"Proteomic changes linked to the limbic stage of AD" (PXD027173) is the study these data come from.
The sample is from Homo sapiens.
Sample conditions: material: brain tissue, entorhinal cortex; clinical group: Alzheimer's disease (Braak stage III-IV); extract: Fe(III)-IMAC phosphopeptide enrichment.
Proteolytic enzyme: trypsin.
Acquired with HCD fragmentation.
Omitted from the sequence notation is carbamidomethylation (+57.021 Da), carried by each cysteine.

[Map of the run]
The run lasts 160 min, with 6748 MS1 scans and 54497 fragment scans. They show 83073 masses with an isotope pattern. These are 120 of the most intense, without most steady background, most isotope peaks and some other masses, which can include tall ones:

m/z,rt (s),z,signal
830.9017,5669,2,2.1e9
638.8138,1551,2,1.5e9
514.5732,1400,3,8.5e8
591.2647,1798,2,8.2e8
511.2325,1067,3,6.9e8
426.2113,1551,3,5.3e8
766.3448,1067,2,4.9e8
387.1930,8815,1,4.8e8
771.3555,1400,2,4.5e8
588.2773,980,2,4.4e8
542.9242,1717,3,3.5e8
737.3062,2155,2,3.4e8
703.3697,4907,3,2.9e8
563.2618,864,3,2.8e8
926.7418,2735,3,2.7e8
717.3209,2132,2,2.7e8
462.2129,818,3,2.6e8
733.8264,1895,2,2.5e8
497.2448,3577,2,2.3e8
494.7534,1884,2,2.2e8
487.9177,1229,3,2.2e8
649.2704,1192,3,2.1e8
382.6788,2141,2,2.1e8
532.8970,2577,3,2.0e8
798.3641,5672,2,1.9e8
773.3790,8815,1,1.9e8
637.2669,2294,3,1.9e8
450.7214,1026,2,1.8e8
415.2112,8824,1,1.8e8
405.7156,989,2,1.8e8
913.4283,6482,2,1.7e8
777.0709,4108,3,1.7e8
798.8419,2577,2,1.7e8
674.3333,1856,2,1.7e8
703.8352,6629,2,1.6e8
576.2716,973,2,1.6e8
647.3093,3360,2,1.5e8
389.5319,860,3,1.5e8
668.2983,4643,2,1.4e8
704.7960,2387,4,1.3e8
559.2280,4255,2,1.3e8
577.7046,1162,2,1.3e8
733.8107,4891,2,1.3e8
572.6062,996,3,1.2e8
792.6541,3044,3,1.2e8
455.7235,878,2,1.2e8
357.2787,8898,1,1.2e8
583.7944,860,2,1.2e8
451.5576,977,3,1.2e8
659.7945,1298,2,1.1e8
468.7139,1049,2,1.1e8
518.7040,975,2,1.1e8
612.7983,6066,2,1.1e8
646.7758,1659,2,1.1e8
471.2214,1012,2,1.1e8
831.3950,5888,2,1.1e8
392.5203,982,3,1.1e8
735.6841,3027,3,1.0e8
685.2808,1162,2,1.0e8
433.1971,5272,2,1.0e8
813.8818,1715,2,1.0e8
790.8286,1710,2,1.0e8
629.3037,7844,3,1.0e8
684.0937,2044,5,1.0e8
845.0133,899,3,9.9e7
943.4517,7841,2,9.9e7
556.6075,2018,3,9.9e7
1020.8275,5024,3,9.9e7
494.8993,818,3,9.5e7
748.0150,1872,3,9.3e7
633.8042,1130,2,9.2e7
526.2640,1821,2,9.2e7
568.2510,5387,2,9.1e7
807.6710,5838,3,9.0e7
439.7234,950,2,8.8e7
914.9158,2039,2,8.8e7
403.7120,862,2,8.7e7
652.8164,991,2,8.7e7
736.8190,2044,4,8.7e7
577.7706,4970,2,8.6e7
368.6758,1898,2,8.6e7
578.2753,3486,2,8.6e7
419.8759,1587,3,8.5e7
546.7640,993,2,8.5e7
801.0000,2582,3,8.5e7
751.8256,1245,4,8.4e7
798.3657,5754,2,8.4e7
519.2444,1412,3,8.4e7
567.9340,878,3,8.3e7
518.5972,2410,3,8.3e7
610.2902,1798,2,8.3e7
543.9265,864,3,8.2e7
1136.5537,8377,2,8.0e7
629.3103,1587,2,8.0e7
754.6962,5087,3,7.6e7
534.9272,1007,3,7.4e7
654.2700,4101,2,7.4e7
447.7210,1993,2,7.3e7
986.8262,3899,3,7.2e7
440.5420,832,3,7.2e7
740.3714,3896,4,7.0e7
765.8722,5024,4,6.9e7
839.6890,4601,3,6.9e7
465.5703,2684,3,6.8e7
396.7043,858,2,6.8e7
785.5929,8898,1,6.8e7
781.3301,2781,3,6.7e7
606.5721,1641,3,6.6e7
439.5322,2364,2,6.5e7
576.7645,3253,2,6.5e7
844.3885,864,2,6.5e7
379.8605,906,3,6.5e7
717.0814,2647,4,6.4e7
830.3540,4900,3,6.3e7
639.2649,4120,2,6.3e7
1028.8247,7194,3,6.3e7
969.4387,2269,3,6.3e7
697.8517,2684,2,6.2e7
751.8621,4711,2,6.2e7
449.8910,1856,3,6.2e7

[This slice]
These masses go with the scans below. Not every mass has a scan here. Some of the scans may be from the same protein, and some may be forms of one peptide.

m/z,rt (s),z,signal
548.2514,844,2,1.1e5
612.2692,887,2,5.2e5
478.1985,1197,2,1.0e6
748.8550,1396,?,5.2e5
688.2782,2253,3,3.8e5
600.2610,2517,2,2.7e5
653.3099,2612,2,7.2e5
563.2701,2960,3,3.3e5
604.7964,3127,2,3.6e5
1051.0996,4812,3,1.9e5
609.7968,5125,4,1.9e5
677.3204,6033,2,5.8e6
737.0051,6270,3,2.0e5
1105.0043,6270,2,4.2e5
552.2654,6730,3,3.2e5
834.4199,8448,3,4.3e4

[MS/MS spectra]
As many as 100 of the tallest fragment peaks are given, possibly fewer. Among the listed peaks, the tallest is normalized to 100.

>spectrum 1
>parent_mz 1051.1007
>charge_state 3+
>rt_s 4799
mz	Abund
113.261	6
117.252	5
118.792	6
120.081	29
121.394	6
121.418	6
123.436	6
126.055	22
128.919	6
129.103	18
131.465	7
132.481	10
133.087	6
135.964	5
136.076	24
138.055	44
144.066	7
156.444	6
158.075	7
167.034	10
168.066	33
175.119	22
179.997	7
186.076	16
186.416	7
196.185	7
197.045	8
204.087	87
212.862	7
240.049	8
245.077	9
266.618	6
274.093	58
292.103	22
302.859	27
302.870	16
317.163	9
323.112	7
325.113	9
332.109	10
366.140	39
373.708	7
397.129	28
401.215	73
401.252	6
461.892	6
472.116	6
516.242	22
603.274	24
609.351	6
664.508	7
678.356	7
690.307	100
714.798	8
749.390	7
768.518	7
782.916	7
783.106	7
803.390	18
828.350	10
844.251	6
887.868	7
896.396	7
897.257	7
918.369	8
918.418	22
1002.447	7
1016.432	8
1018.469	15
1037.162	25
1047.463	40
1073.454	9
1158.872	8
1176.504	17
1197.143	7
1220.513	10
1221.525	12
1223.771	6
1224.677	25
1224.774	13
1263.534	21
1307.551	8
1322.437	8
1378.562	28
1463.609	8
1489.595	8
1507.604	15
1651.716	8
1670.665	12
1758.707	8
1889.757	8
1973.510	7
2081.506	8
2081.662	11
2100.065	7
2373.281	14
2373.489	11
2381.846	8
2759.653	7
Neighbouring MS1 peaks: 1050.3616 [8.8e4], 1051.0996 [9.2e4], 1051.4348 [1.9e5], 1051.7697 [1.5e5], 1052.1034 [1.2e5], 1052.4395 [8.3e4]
Marked peaks: 175.119 -> y1, 401.215 -> y3, 516.242 -> y4, 603.274 -> y5, 690.307 -> y6, 803.390 -> y7, 918.418 -> y8, 1047.463 -> y9, 1176.504 -> y10, 1263.534 -> y11, 1378.562 -> y12, 1507.604 -> y13, 1670.665 -> y14, 828.350 -> b8, 1016.432 -> b10, 1073.454 -> b11, 1220.513 -> b12, 1307.551 -> b13, 1489.595 -> y13-H2O, 1463.609 -> b15-H2O, 332.109 -> internal EDS, 120.081 -> immonium F, 136.076 -> immonium Y, 1221.525 -> b12 iso1
Possible peptides:
#1 KLSS(ph)SSASSTGFSSSYEDSEEDISSDPER | doubtful, 25%
#2 KLSSSS(ph)ASSTGFSSSYEDSEEDISSDPER | doubtful, 20%
#3 KLS(ph)SSSASSTGFSSSYEDSEEDISSDPER | doubtful, 20%
#4 KLSSS(ph)SASSTGFSSSYEDSEEDISSDPER | doubtful, 20%
The peaks do not settle the modification site.

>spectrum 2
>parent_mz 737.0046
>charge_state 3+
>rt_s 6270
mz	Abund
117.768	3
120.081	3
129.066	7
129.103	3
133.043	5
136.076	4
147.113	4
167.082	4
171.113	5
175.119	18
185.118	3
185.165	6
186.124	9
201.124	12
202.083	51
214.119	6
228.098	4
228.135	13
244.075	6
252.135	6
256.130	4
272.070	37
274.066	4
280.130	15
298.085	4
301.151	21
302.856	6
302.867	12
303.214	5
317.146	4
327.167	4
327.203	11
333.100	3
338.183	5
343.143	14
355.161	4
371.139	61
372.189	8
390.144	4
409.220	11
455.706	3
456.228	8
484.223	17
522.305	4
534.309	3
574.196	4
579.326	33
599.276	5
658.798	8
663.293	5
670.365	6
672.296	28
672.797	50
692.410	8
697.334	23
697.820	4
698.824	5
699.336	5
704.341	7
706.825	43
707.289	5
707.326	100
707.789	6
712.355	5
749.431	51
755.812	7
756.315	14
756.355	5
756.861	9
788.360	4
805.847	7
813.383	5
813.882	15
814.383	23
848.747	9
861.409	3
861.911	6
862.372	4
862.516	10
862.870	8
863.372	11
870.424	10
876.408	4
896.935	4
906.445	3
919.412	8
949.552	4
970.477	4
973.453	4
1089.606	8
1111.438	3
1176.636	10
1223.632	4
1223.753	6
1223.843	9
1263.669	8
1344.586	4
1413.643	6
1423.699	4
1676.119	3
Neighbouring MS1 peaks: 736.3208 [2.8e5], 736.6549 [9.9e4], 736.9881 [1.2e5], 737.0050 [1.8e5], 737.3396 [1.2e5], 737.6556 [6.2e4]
Marked peaks: 175.119 -> y1, 338.183 -> y2, 409.220 -> y3, 522.305 -> y4, 579.326 -> y5, 692.410 -> y6, 749.431 -> y7, 862.516 -> y8, 949.552 -> y9, 919.412 -> y18^2, 202.083 -> b2, 301.151 -> b3, 372.189 -> b4, 1089.606 -> y11-H3PO4, 1176.636 -> y12-H3PO4, 1263.669 -> y13-H3PO4, 1423.699 -> y14-H3PO4, 712.355 -> y14-H3PO4^2, 870.424 -> y18-H3PO4^2, 355.161 -> b4-NH3, 599.276 -> b7-H2O, 704.341 -> p-H3PO4^3, 228.135 -> internal GLG, 317.146 -> internal ASSA, 390.144 -> internal SAAC, 133.043 -> immonium C(cam), 136.076 -> immonium Y
Possible peptides:
#1 SNVASSAACSSAS(ph)SLGLGLAYR | leaning, 80%
#2 SNVASSAACSS(ph)ASSLGLGLAYR | doubtful, 15%
The peaks do not settle the modification site.

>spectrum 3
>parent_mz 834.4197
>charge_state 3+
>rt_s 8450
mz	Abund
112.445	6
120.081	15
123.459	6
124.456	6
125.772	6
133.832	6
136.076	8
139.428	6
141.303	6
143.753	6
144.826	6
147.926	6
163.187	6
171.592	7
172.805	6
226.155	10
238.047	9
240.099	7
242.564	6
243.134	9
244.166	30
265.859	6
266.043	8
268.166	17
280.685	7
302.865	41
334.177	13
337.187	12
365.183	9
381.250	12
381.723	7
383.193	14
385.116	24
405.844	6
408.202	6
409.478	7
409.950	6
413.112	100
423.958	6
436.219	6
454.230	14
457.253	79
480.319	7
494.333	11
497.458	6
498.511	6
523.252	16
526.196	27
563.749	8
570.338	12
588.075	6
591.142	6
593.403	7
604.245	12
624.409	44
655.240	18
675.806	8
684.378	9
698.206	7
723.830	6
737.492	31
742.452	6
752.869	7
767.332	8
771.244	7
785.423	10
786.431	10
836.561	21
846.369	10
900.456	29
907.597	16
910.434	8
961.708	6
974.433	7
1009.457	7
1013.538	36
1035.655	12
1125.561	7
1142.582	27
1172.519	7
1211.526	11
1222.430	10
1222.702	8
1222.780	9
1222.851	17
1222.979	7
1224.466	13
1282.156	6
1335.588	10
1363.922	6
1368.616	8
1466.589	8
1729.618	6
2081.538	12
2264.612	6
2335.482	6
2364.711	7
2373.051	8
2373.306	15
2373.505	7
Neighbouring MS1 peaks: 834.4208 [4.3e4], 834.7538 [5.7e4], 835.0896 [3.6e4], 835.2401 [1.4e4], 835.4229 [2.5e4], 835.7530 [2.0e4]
Marked peaks: 244.166 -> y2, 624.409 -> y6, 737.492 -> y7, 836.561 -> y8, 907.597 -> y9, 1035.655 -> y10, 383.193 -> b4, 454.230 -> b5, 1224.466 -> b11, 1466.589 -> b13, 226.155 -> y2-H2O, 365.183 -> b4-H2O, 436.219 -> b5-H2O, 523.252 -> b6-H3PO4, 1368.616 -> b13-H3PO4, 268.166 -> internal PVA, 381.250 -> internal AVLP, 604.245 -> internal PPFM(ox)D, 120.081 -> immonium F
Possible peptides:
#1 EGPVAS(ph)PPFM(ox)DLEQAVLPAVIPK | fairly confident, 90%

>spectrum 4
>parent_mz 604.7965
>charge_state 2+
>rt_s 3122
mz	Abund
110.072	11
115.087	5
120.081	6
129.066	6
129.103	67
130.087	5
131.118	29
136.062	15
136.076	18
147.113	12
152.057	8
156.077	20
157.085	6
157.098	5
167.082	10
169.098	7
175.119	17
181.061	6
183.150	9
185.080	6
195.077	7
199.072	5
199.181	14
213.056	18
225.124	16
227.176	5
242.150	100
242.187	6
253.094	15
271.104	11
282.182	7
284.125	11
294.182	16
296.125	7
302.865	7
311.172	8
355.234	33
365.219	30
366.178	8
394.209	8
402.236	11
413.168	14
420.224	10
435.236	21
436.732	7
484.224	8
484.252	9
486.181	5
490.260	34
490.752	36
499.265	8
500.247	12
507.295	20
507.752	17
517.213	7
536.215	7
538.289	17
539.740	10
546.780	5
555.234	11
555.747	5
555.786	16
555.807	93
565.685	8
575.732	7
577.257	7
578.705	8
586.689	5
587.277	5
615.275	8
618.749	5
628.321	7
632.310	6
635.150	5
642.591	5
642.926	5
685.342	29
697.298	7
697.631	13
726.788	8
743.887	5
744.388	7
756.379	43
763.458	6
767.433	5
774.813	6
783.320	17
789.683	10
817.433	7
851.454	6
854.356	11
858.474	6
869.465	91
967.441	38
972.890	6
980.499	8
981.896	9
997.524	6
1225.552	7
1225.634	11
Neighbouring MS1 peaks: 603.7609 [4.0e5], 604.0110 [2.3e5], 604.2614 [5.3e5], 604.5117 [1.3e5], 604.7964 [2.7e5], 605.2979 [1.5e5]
Marked peaks: 147.113 -> y1, 294.182 -> y2, 783.320 -> y7, 854.356 -> y8, 967.441 -> y9, 484.224 -> y9^2, 242.150 -> b2, 355.234 -> b3, 129.103 -> y1-H2O, 130.087 -> y1-NH3, 420.224 -> y4-H3PO4, 628.321 -> y6-H3PO4, 685.342 -> y7-H3PO4, 756.379 -> y8-H3PO4, 869.465 -> y9-H3PO4, 435.236 -> y9-H3PO4^2, 997.524 -> y10-H3PO4, 499.265 -> y10-H3PO4^2, 539.740 -> y10-NH3^2, 225.124 -> b2-NH3, 817.433 -> b9-H3PO4, 555.807 -> p-H3PO4^2, 129.066 -> internal AG, 110.072 -> immonium H, 120.081 -> immonium F
Possible peptides:
#1 IQLAGHAGS(ph)FK | confident, 99%

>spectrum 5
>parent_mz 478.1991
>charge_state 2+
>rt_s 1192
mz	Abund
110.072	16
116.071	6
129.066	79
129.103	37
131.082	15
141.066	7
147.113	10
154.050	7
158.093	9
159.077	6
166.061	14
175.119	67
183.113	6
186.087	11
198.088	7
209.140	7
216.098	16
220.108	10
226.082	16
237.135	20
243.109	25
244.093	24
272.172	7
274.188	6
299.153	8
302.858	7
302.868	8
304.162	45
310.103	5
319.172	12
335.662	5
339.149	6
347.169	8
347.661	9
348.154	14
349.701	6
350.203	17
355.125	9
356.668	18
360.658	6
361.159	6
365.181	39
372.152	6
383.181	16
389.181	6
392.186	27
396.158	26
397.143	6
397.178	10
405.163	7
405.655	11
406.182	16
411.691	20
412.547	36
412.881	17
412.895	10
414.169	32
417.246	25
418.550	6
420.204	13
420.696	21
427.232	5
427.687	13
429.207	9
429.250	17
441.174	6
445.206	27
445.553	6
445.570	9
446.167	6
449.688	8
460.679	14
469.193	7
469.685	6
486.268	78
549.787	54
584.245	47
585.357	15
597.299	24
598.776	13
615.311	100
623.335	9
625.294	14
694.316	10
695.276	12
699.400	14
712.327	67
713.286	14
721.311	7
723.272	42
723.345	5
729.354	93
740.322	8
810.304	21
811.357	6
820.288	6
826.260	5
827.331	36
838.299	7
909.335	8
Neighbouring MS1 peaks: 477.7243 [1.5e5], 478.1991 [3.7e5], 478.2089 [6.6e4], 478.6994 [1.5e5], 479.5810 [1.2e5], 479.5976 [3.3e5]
Marked peaks: 175.119 -> y1, 304.162 -> y2, 417.246 -> y3, 584.245 -> y4, 713.286 -> y5, 827.331 -> y6, 414.169 -> y6^2, 449.688 -> y7^2, 129.066 -> b2, 243.109 -> b3, 372.152 -> b4, 158.093 -> y1-NH3, 486.268 -> y4-H3PO4, 615.311 -> y5-H3PO4, 695.276 -> y5-H2O, 729.354 -> y6-H3PO4, 810.304 -> y6-NH3, 365.181 -> y6-H3PO4^2, 405.163 -> y6-H2O^2, 405.655 -> y6-NH3^2, 226.082 -> b3-NH3, 355.125 -> b4-NH3, 441.174 -> b5-H3PO4, 429.207 -> p-H3PO4^2, 469.193 -> p-H2O^2, 469.685 -> p-NH3^2, 186.087 -> internal AN, 216.098 -> internal NE-CO, 244.093 -> internal NE
Possible peptides:
#1 GANES(ph)LER | confident, 99%

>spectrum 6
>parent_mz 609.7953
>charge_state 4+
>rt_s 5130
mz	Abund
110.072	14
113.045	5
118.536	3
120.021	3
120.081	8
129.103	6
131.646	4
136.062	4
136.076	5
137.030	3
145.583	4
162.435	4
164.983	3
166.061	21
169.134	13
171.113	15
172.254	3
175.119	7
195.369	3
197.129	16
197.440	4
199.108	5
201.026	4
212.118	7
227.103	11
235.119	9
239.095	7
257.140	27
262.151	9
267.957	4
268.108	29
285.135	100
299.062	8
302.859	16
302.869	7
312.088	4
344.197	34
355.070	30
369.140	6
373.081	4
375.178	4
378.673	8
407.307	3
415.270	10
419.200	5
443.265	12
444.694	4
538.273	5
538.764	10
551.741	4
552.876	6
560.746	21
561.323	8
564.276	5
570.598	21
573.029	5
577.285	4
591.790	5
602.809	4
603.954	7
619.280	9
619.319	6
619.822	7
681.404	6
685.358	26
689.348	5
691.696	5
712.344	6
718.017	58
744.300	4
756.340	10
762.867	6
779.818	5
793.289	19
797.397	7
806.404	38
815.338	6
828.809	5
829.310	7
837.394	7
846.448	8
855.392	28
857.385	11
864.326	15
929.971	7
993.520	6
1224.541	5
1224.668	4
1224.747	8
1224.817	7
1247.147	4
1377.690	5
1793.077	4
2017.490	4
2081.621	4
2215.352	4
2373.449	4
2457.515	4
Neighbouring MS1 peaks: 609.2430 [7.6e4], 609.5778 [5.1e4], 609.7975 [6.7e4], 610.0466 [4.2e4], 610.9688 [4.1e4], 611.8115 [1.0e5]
Marked peaks: 175.119 -> y1, 262.151 -> y2, 619.280 -> y5, 756.340 -> y6, 378.673 -> y6^2, 857.385 -> y7, 619.319 -> y11^2, 855.392 -> y15^2, 570.598 -> y15^3, 718.017 -> y19^3, 538.764 -> y19^4, 573.029 -> y20^4, 285.135 -> b2, 1377.690 -> y13-H3PO4, 689.348 -> y13-H3PO4^2, 806.404 -> y15-H3PO4^2, 257.140 -> a2, 344.197 -> internal PVF, 443.265 -> internal PVFV, 110.072 -> immonium H, 120.081 -> immonium F, 619.822 -> y11^2 iso1
Possible peptides:
#1 FHPVFVPHS(ph)APAVLTHNNESR | fairly confident, 90%

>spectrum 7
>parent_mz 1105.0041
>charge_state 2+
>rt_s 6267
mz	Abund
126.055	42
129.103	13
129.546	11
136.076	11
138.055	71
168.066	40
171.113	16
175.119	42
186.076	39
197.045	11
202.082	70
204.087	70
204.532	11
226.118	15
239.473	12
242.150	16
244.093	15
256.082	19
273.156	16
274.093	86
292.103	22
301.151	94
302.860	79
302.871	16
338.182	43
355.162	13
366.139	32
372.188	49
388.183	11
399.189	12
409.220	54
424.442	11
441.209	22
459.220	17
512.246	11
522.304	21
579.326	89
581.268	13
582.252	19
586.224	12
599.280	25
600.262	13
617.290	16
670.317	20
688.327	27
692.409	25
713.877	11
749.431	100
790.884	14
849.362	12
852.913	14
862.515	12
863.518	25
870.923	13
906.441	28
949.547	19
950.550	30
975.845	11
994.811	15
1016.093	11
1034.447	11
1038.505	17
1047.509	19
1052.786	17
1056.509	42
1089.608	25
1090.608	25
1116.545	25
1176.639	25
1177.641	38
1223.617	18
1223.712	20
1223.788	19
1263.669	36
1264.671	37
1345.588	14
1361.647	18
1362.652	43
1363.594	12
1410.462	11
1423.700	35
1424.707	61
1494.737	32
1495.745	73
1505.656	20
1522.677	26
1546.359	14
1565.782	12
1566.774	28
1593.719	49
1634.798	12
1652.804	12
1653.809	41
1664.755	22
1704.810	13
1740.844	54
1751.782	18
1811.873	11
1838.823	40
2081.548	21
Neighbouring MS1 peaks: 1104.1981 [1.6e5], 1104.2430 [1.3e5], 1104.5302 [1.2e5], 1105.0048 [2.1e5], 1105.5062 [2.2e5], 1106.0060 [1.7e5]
Marked peaks: 175.119 -> y1, 338.182 -> y2, 409.220 -> y3, 522.304 -> y4, 579.326 -> y5, 692.409 -> y6, 749.431 -> y7, 862.515 -> y8, 949.547 -> y9, 1116.545 -> y10, 1361.647 -> y13, 202.082 -> b2, 301.151 -> b3, 372.188 -> b4, 459.220 -> b5, 617.290 -> b7, 688.327 -> b8, 1089.608 -> y11-H3PO4, 1176.639 -> y12-H3PO4, 1263.669 -> y13-H3PO4, 1423.700 -> y14-H3PO4, 1494.737 -> y15-H3PO4, 1565.782 -> y16-H3PO4, 1652.804 -> y17-H3PO4, 355.162 -> b4-NH3, 441.209 -> b5-H2O, 599.280 -> b7-H2O, 600.262 -> b7-NH3, 670.317 -> b8-H2O, 273.156 -> a3, 242.150 -> internal GLA, 136.076 -> immonium Y, 1090.608 -> y11-H3PO4 iso1, 1264.671 -> y13-H3PO4 iso1
Possible peptides:
#1 SNVASSAACSSAS(ph)SLGLGLAYR | fairly confident, 95%

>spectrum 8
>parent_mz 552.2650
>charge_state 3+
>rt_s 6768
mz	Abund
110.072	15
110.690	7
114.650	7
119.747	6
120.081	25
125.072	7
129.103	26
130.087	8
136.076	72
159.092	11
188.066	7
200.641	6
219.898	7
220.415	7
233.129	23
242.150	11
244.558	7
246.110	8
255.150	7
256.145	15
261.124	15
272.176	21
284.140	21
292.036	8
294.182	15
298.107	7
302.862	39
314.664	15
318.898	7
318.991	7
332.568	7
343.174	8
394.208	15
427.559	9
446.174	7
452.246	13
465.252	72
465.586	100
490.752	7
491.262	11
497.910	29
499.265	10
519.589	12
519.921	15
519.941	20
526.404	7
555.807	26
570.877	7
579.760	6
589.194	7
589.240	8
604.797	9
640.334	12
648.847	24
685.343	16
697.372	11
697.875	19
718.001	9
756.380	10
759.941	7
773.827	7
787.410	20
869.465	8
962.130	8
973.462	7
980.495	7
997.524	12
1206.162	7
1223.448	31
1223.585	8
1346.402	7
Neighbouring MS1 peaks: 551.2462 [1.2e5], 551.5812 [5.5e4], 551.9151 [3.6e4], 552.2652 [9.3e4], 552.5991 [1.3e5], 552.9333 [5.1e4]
Marked peaks: 294.182 -> y2, 589.240 -> y5, 604.797 -> y11^2, 497.910 -> y13^3, 261.124 -> b2, 129.103 -> y1-H2O, 130.087 -> y1-NH3, 491.262 -> y5-H3PO4, 314.664 -> y6-H3PO4^2, 685.343 -> y7-H3PO4, 343.174 -> y7-H3PO4^2, 756.380 -> y8-H3PO4, 869.465 -> y9-H3PO4, 997.524 -> y10-H3PO4, 499.265 -> y10-H3PO4^2, 555.807 -> y11-H3PO4^2, 648.847 -> y12-H3PO4^2, 697.372 -> y13-H3PO4^2, 233.129 -> a2, 242.150 -> internal LAG, 110.072 -> immonium H, 120.081 -> immonium F, 136.076 -> immonium Y, 159.092 -> immonium W, 697.875 -> y13-H3PO4^2 iso1
Possible peptides:
#1 YPWIQLAGHAGS(ph)FK | confident, 99%

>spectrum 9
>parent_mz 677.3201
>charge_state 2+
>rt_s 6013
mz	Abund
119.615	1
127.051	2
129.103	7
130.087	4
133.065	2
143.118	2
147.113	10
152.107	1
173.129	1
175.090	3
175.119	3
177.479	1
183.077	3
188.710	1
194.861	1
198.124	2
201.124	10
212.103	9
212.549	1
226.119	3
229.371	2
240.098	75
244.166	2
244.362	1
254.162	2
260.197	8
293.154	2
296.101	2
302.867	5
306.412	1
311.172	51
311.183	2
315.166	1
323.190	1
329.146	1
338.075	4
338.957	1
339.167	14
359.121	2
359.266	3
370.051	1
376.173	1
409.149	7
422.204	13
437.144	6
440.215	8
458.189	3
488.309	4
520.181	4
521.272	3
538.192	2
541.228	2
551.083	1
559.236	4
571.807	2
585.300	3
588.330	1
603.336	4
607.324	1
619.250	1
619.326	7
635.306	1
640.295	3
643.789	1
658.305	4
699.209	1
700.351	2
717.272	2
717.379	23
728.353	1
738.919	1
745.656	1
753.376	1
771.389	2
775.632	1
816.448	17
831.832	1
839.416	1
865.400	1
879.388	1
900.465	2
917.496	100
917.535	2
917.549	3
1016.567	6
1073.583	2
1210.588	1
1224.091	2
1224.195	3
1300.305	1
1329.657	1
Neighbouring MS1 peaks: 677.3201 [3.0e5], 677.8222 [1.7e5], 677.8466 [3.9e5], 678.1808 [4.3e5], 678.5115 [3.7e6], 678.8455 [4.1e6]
Marked peaks: 147.113 -> y1, 260.197 -> y2, 359.266 -> y3, 488.309 -> y4, 603.336 -> y5, 717.379 -> y6, 816.448 -> y7, 917.496 -> y8, 1016.567 -> y9, 1073.583 -> y10, 338.075 -> b3, 437.144 -> b4, 538.192 -> b5, 129.103 -> y1-H2O, 130.087 -> y1-NH3, 700.351 -> y6-NH3, 900.465 -> y8-NH3, 571.807 -> y11-H3PO4^2, 183.077 -> b2-H3PO4, 240.098 -> b3-H3PO4, 339.167 -> b4-H3PO4, 440.215 -> b5-H3PO4, 520.181 -> b5-H2O, 619.250 -> b6-H2O, 409.149 -> a4, 173.129 -> internal VT-CO, 201.124 -> internal VT, 315.166 -> internal TVN, 329.146 -> internal VND, 359.121 -> internal NDE, 458.189 -> internal VNDE
Possible peptides:
#1 (ac)-AS(ph)GVTVNDEVIK | confident, 99%

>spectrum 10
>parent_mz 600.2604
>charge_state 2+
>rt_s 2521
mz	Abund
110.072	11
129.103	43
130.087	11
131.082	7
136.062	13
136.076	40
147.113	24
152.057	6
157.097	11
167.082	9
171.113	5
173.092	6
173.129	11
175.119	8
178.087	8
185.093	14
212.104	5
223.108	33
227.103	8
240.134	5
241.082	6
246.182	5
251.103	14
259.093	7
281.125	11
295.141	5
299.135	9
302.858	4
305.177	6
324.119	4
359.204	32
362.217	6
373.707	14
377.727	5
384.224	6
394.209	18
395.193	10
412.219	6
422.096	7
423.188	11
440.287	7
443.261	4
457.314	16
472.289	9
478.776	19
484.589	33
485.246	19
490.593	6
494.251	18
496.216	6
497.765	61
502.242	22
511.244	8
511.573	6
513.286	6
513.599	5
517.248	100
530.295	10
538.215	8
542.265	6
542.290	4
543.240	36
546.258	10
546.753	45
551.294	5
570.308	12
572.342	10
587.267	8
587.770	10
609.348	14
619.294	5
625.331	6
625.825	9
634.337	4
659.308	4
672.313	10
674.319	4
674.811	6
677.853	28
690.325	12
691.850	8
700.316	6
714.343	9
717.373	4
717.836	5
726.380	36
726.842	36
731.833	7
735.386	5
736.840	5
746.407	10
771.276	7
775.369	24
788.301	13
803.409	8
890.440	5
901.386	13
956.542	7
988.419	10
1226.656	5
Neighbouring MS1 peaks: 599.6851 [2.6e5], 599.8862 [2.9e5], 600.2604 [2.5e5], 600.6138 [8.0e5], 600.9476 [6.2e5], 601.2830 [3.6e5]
Marked peaks: 147.113 -> y1, 246.182 -> y2, 788.301 -> y6, 901.386 -> y7, 988.419 -> y8, 543.240 -> y9^2, 212.104 -> b3, 299.135 -> b4, 412.219 -> b5, 129.103 -> y1-H2O, 130.087 -> y1-NH3, 443.261 -> y4-H3PO4, 530.295 -> y5-H3PO4, 690.325 -> y6-H3PO4, 771.276 -> y6-NH3, 803.409 -> y7-H3PO4, 890.440 -> y8-H3PO4, 494.251 -> y9-H3PO4^2, 281.125 -> b4-H2O, 394.209 -> b5-H2O, 384.224 -> a5
Possible peptides:
#1 GGPSLCSS(ph)QVK | fairly confident, 85%
#2 GGPSLCS(ph)SQVK | doubtful, 10%
The peaks do not settle the modification site.

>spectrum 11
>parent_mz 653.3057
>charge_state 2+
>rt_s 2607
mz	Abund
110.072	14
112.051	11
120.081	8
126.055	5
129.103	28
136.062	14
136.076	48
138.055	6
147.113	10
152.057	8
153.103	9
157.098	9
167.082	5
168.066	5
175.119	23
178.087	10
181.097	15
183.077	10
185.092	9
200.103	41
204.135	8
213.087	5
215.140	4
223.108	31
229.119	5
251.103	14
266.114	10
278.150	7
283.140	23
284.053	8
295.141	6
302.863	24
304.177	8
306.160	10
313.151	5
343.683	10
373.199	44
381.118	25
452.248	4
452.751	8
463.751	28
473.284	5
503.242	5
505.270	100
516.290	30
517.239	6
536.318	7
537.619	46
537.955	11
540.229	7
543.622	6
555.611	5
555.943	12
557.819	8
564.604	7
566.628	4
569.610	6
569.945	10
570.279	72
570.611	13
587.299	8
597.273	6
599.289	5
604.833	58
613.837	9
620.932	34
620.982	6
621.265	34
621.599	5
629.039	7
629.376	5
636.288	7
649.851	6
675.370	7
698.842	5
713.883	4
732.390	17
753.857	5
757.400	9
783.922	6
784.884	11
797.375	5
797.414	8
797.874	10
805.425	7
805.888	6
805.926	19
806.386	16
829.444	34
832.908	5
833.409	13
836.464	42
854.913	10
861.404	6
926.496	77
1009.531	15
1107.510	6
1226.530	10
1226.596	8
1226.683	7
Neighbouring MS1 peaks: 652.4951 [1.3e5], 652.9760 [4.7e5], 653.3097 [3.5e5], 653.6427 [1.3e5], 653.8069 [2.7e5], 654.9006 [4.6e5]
Marked peaks: no ion series assigned
Possible peptides: not identified

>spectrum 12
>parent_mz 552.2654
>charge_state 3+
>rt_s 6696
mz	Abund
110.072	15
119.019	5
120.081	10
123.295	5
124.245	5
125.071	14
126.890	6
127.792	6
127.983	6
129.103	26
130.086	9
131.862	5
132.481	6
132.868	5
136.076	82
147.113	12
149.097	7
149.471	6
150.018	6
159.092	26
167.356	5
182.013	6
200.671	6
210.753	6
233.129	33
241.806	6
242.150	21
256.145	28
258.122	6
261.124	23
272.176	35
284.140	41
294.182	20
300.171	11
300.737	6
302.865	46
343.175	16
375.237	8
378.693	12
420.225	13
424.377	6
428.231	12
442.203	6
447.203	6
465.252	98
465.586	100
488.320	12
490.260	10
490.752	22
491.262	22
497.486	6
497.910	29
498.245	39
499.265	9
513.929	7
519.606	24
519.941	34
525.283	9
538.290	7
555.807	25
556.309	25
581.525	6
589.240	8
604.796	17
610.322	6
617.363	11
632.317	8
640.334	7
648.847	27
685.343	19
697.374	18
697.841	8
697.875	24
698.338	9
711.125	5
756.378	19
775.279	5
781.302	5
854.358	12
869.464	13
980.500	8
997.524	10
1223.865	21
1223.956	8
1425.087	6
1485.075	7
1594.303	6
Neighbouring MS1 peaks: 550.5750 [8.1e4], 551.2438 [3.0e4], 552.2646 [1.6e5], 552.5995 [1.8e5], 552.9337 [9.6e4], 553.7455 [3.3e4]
The same precursor as scan 8. The peaks in common include scan 8's b2, y2, y5, y11^2 and y13^3.
Marked peaks: 147.113 -> y1, 294.182 -> y2, 589.240 -> y5, 854.358 -> y8, 604.796 -> y11^2, 697.841 -> y12^2, 497.910 -> y13^3, 261.124 -> b2, 447.203 -> b3, 129.103 -> y1-H2O, 130.086 -> y1-NH3, 420.225 -> y4-H3PO4, 491.262 -> y5-H3PO4, 685.343 -> y7-H3PO4, 343.175 -> y7-H3PO4^2, 756.378 -> y8-H3PO4, 378.693 -> y8-H3PO4^2, 869.464 -> y9-H3PO4, 997.524 -> y10-H3PO4, 499.265 -> y10-H3PO4^2, 555.807 -> y11-H3PO4^2, 648.847 -> y12-H3PO4^2, 697.374 -> y13-H3PO4^2, 632.317 -> b12-H3PO4^2, 233.129 -> a2, 519.606 -> p-H3PO4^3, 242.150 -> internal LAG, 428.231 -> internal WIQ, 525.283 -> internal PWIQ, 110.072 -> immonium H, 120.081 -> immonium F, 136.076 -> immonium Y, 159.092 -> immonium W, 498.245 -> y13^3 iso1, 519.941 -> p-H3PO4^3 iso1, 556.309 -> y11-H3PO4^2 iso1, 697.875 -> y13-H3PO4^2 iso1, 698.338 -> y12^2 iso1
Possible peptides:
#1 YPWIQLAGHAGS(ph)FK | confident, 99%

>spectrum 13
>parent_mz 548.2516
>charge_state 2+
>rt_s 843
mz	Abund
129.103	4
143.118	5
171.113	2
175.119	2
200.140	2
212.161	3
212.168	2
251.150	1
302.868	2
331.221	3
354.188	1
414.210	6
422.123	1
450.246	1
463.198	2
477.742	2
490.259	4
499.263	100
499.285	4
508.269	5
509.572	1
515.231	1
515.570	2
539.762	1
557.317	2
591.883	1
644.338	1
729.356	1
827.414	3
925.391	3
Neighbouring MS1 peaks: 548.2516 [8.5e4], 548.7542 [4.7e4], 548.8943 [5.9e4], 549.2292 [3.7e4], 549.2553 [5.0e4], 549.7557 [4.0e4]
Marked peaks: 175.119 -> y1, 331.221 -> y2, 557.317 -> y4, 925.391 -> y8, 463.198 -> y8^2, 171.113 -> b2, 827.414 -> y8-H3PO4, 414.210 -> y8-H3PO4^2, 143.118 -> a2, 499.263 -> p-H3PO4^2
Possible peptides:
#1 AVS(ph)GGSPERR | tentative, 55%
#2 AVSGGS(ph)PERR | tentative, 40%
The peaks do not settle the modification site.

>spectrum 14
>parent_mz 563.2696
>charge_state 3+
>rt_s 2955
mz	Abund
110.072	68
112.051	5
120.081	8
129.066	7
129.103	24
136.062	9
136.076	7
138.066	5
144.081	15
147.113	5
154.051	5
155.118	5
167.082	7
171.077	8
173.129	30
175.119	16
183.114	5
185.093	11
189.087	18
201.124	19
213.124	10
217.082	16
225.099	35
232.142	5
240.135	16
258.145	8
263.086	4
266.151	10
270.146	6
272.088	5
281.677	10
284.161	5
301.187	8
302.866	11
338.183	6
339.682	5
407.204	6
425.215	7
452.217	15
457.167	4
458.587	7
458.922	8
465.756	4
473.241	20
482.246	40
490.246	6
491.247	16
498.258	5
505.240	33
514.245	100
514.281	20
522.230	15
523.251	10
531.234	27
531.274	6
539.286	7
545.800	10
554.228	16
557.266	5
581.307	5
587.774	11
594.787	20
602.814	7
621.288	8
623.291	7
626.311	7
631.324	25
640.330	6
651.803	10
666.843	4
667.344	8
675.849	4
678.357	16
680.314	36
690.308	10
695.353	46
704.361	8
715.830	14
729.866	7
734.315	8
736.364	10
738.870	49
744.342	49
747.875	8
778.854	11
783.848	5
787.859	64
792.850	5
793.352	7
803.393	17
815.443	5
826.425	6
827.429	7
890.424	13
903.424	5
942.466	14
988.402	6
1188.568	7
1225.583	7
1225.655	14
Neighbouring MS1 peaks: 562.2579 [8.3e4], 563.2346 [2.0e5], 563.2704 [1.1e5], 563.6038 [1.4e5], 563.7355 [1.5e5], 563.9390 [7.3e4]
Marked peaks: 175.119 -> y1, 587.774 -> y10^2, 623.291 -> y11^2, 651.803 -> y12^2, 680.314 -> y13^2, 715.830 -> y14^2, 744.342 -> y15^2, 787.859 -> y16^2, 201.124 -> b2, 258.145 -> b3, 815.443 -> y7-H3PO4, 602.814 -> y12-H3PO4^2, 631.324 -> y13-H3PO4^2, 666.843 -> y14-H3PO4^2, 695.353 -> y15-H3PO4^2, 738.870 -> y16-H3PO4^2, 778.854 -> y16-H2O^2, 183.114 -> b2-H2O, 240.135 -> b3-H2O, 425.215 -> b6-H2O, 173.129 -> a2, 557.266 -> p-H2O^3, 120.081 -> immonium F
Possible peptides:
#1 LSGAGGAGGFRSQS(ph)LSR | tentative, 45%
#2 LSGAGGAGGFRSQSLS(ph)R | doubtful, 35%
#3 LSGAGGAGGFRS(ph)QSLSR | doubtful, 20%
The peaks do not settle the modification site.

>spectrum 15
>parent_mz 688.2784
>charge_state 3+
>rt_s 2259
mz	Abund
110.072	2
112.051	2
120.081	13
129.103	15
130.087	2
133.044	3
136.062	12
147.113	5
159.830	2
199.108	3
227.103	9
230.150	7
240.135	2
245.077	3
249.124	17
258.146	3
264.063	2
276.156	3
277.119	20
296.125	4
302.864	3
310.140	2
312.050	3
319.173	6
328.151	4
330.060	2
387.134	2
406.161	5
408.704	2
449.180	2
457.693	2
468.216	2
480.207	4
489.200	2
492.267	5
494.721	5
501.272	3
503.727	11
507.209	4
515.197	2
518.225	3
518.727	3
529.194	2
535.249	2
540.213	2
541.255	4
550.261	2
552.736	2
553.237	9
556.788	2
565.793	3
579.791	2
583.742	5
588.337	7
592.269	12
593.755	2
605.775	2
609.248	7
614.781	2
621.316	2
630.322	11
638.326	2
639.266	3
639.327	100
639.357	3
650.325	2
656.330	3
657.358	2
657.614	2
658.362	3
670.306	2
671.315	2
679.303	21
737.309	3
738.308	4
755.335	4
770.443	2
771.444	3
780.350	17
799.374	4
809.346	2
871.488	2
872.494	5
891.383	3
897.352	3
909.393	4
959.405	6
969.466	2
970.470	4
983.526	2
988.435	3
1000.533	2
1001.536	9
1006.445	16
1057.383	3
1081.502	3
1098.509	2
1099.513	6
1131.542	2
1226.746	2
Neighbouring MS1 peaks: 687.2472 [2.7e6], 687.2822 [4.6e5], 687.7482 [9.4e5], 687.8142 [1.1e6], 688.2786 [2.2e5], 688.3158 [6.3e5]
Marked peaks: 319.173 -> y3, 535.249 -> y5, 592.269 -> y6, 679.303 -> y7, 780.350 -> y8, 909.393 -> y9, 1006.445 -> y10, 503.727 -> y10^2, 583.742 -> y11^2, 230.150 -> b2, 897.352 -> b7, 449.180 -> b7^2, 1057.383 -> b8, 529.194 -> b8^2, 518.225 -> y5-NH3, 891.383 -> y9-H2O, 988.435 -> y10-H2O, 494.721 -> y10-H2O^2, 671.315 -> b6-H3PO4, 799.374 -> b7-H3PO4, 959.405 -> b8-H3PO4, 480.207 -> b8-H3PO4^2, 310.140 -> internal PET-H2O, 328.151 -> internal PET, 387.134 -> internal CPE, 133.044 -> immonium C(cam)
Possible peptides:
#1 TKS(ph)WGEQCPETSGTDSGR | fairly confident, 95%

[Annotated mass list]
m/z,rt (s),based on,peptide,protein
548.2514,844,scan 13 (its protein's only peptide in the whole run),AVS(ph)GGSPERR (site uncertain),CCDC120 (rests on one peptide)
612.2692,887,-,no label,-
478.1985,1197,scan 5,GANES(ph)LER,INA
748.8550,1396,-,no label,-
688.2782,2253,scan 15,TKS(ph)WGEQCPETSGTDSGR,ITPKB
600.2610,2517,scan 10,GGPSLCSS(ph)QVK (site uncertain),ITPKB
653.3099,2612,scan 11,no label,-
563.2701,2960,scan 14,LSGAGGAGGFRSQS(ph)LSR (site uncertain),INA
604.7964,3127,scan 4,IQLAGHAGS(ph)FK,ITPKB
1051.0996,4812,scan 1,KLSS(ph)SSASSTGFSSSYEDSEEDISSDPER (site uncertain),ITPKB
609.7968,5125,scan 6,FHPVFVPHS(ph)APAVLTHNNESR,WNK1 (or a close relative)
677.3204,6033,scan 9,(ac)-AS(ph)GVTVNDEVIK,CFL2
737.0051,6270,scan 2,SNVASSAACSSAS(ph)SLGLGLAYR (site uncertain),INA
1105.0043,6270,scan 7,SNVASSAACSSAS(ph)SLGLGLAYR,INA
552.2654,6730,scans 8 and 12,YPWIQLAGHAGS(ph)FK,ITPKB
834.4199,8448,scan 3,EGPVAS(ph)PPFM(ox)DLEQAVLPAVIPK,WNK1 (or a close relative)

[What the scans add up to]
- Scans 1, 4, 8, 10, 12 and 15: 5 peptides of Inositol-trisphosphate 3-kinase B (ITPKB, P27987). These scans cover residues 202-219, 221-231, 597-625 and 668-681 of its 946 residues.
- Scans 2, 5, 7 and 14: 3 peptides of Alpha-internexin (INA, Q16352). These scans cover residues 29-67 and 331-338 of its 499 residues.
- Scans 3 and 6: 2 peptides of Isoform 4 of Serine/threonine-protein kinase WNK1 (WNK1, Q9H4A3-5). These scans cover residues 1027-1047 and 2225-2247 of its 2634 residues. Each could also come from a close relative.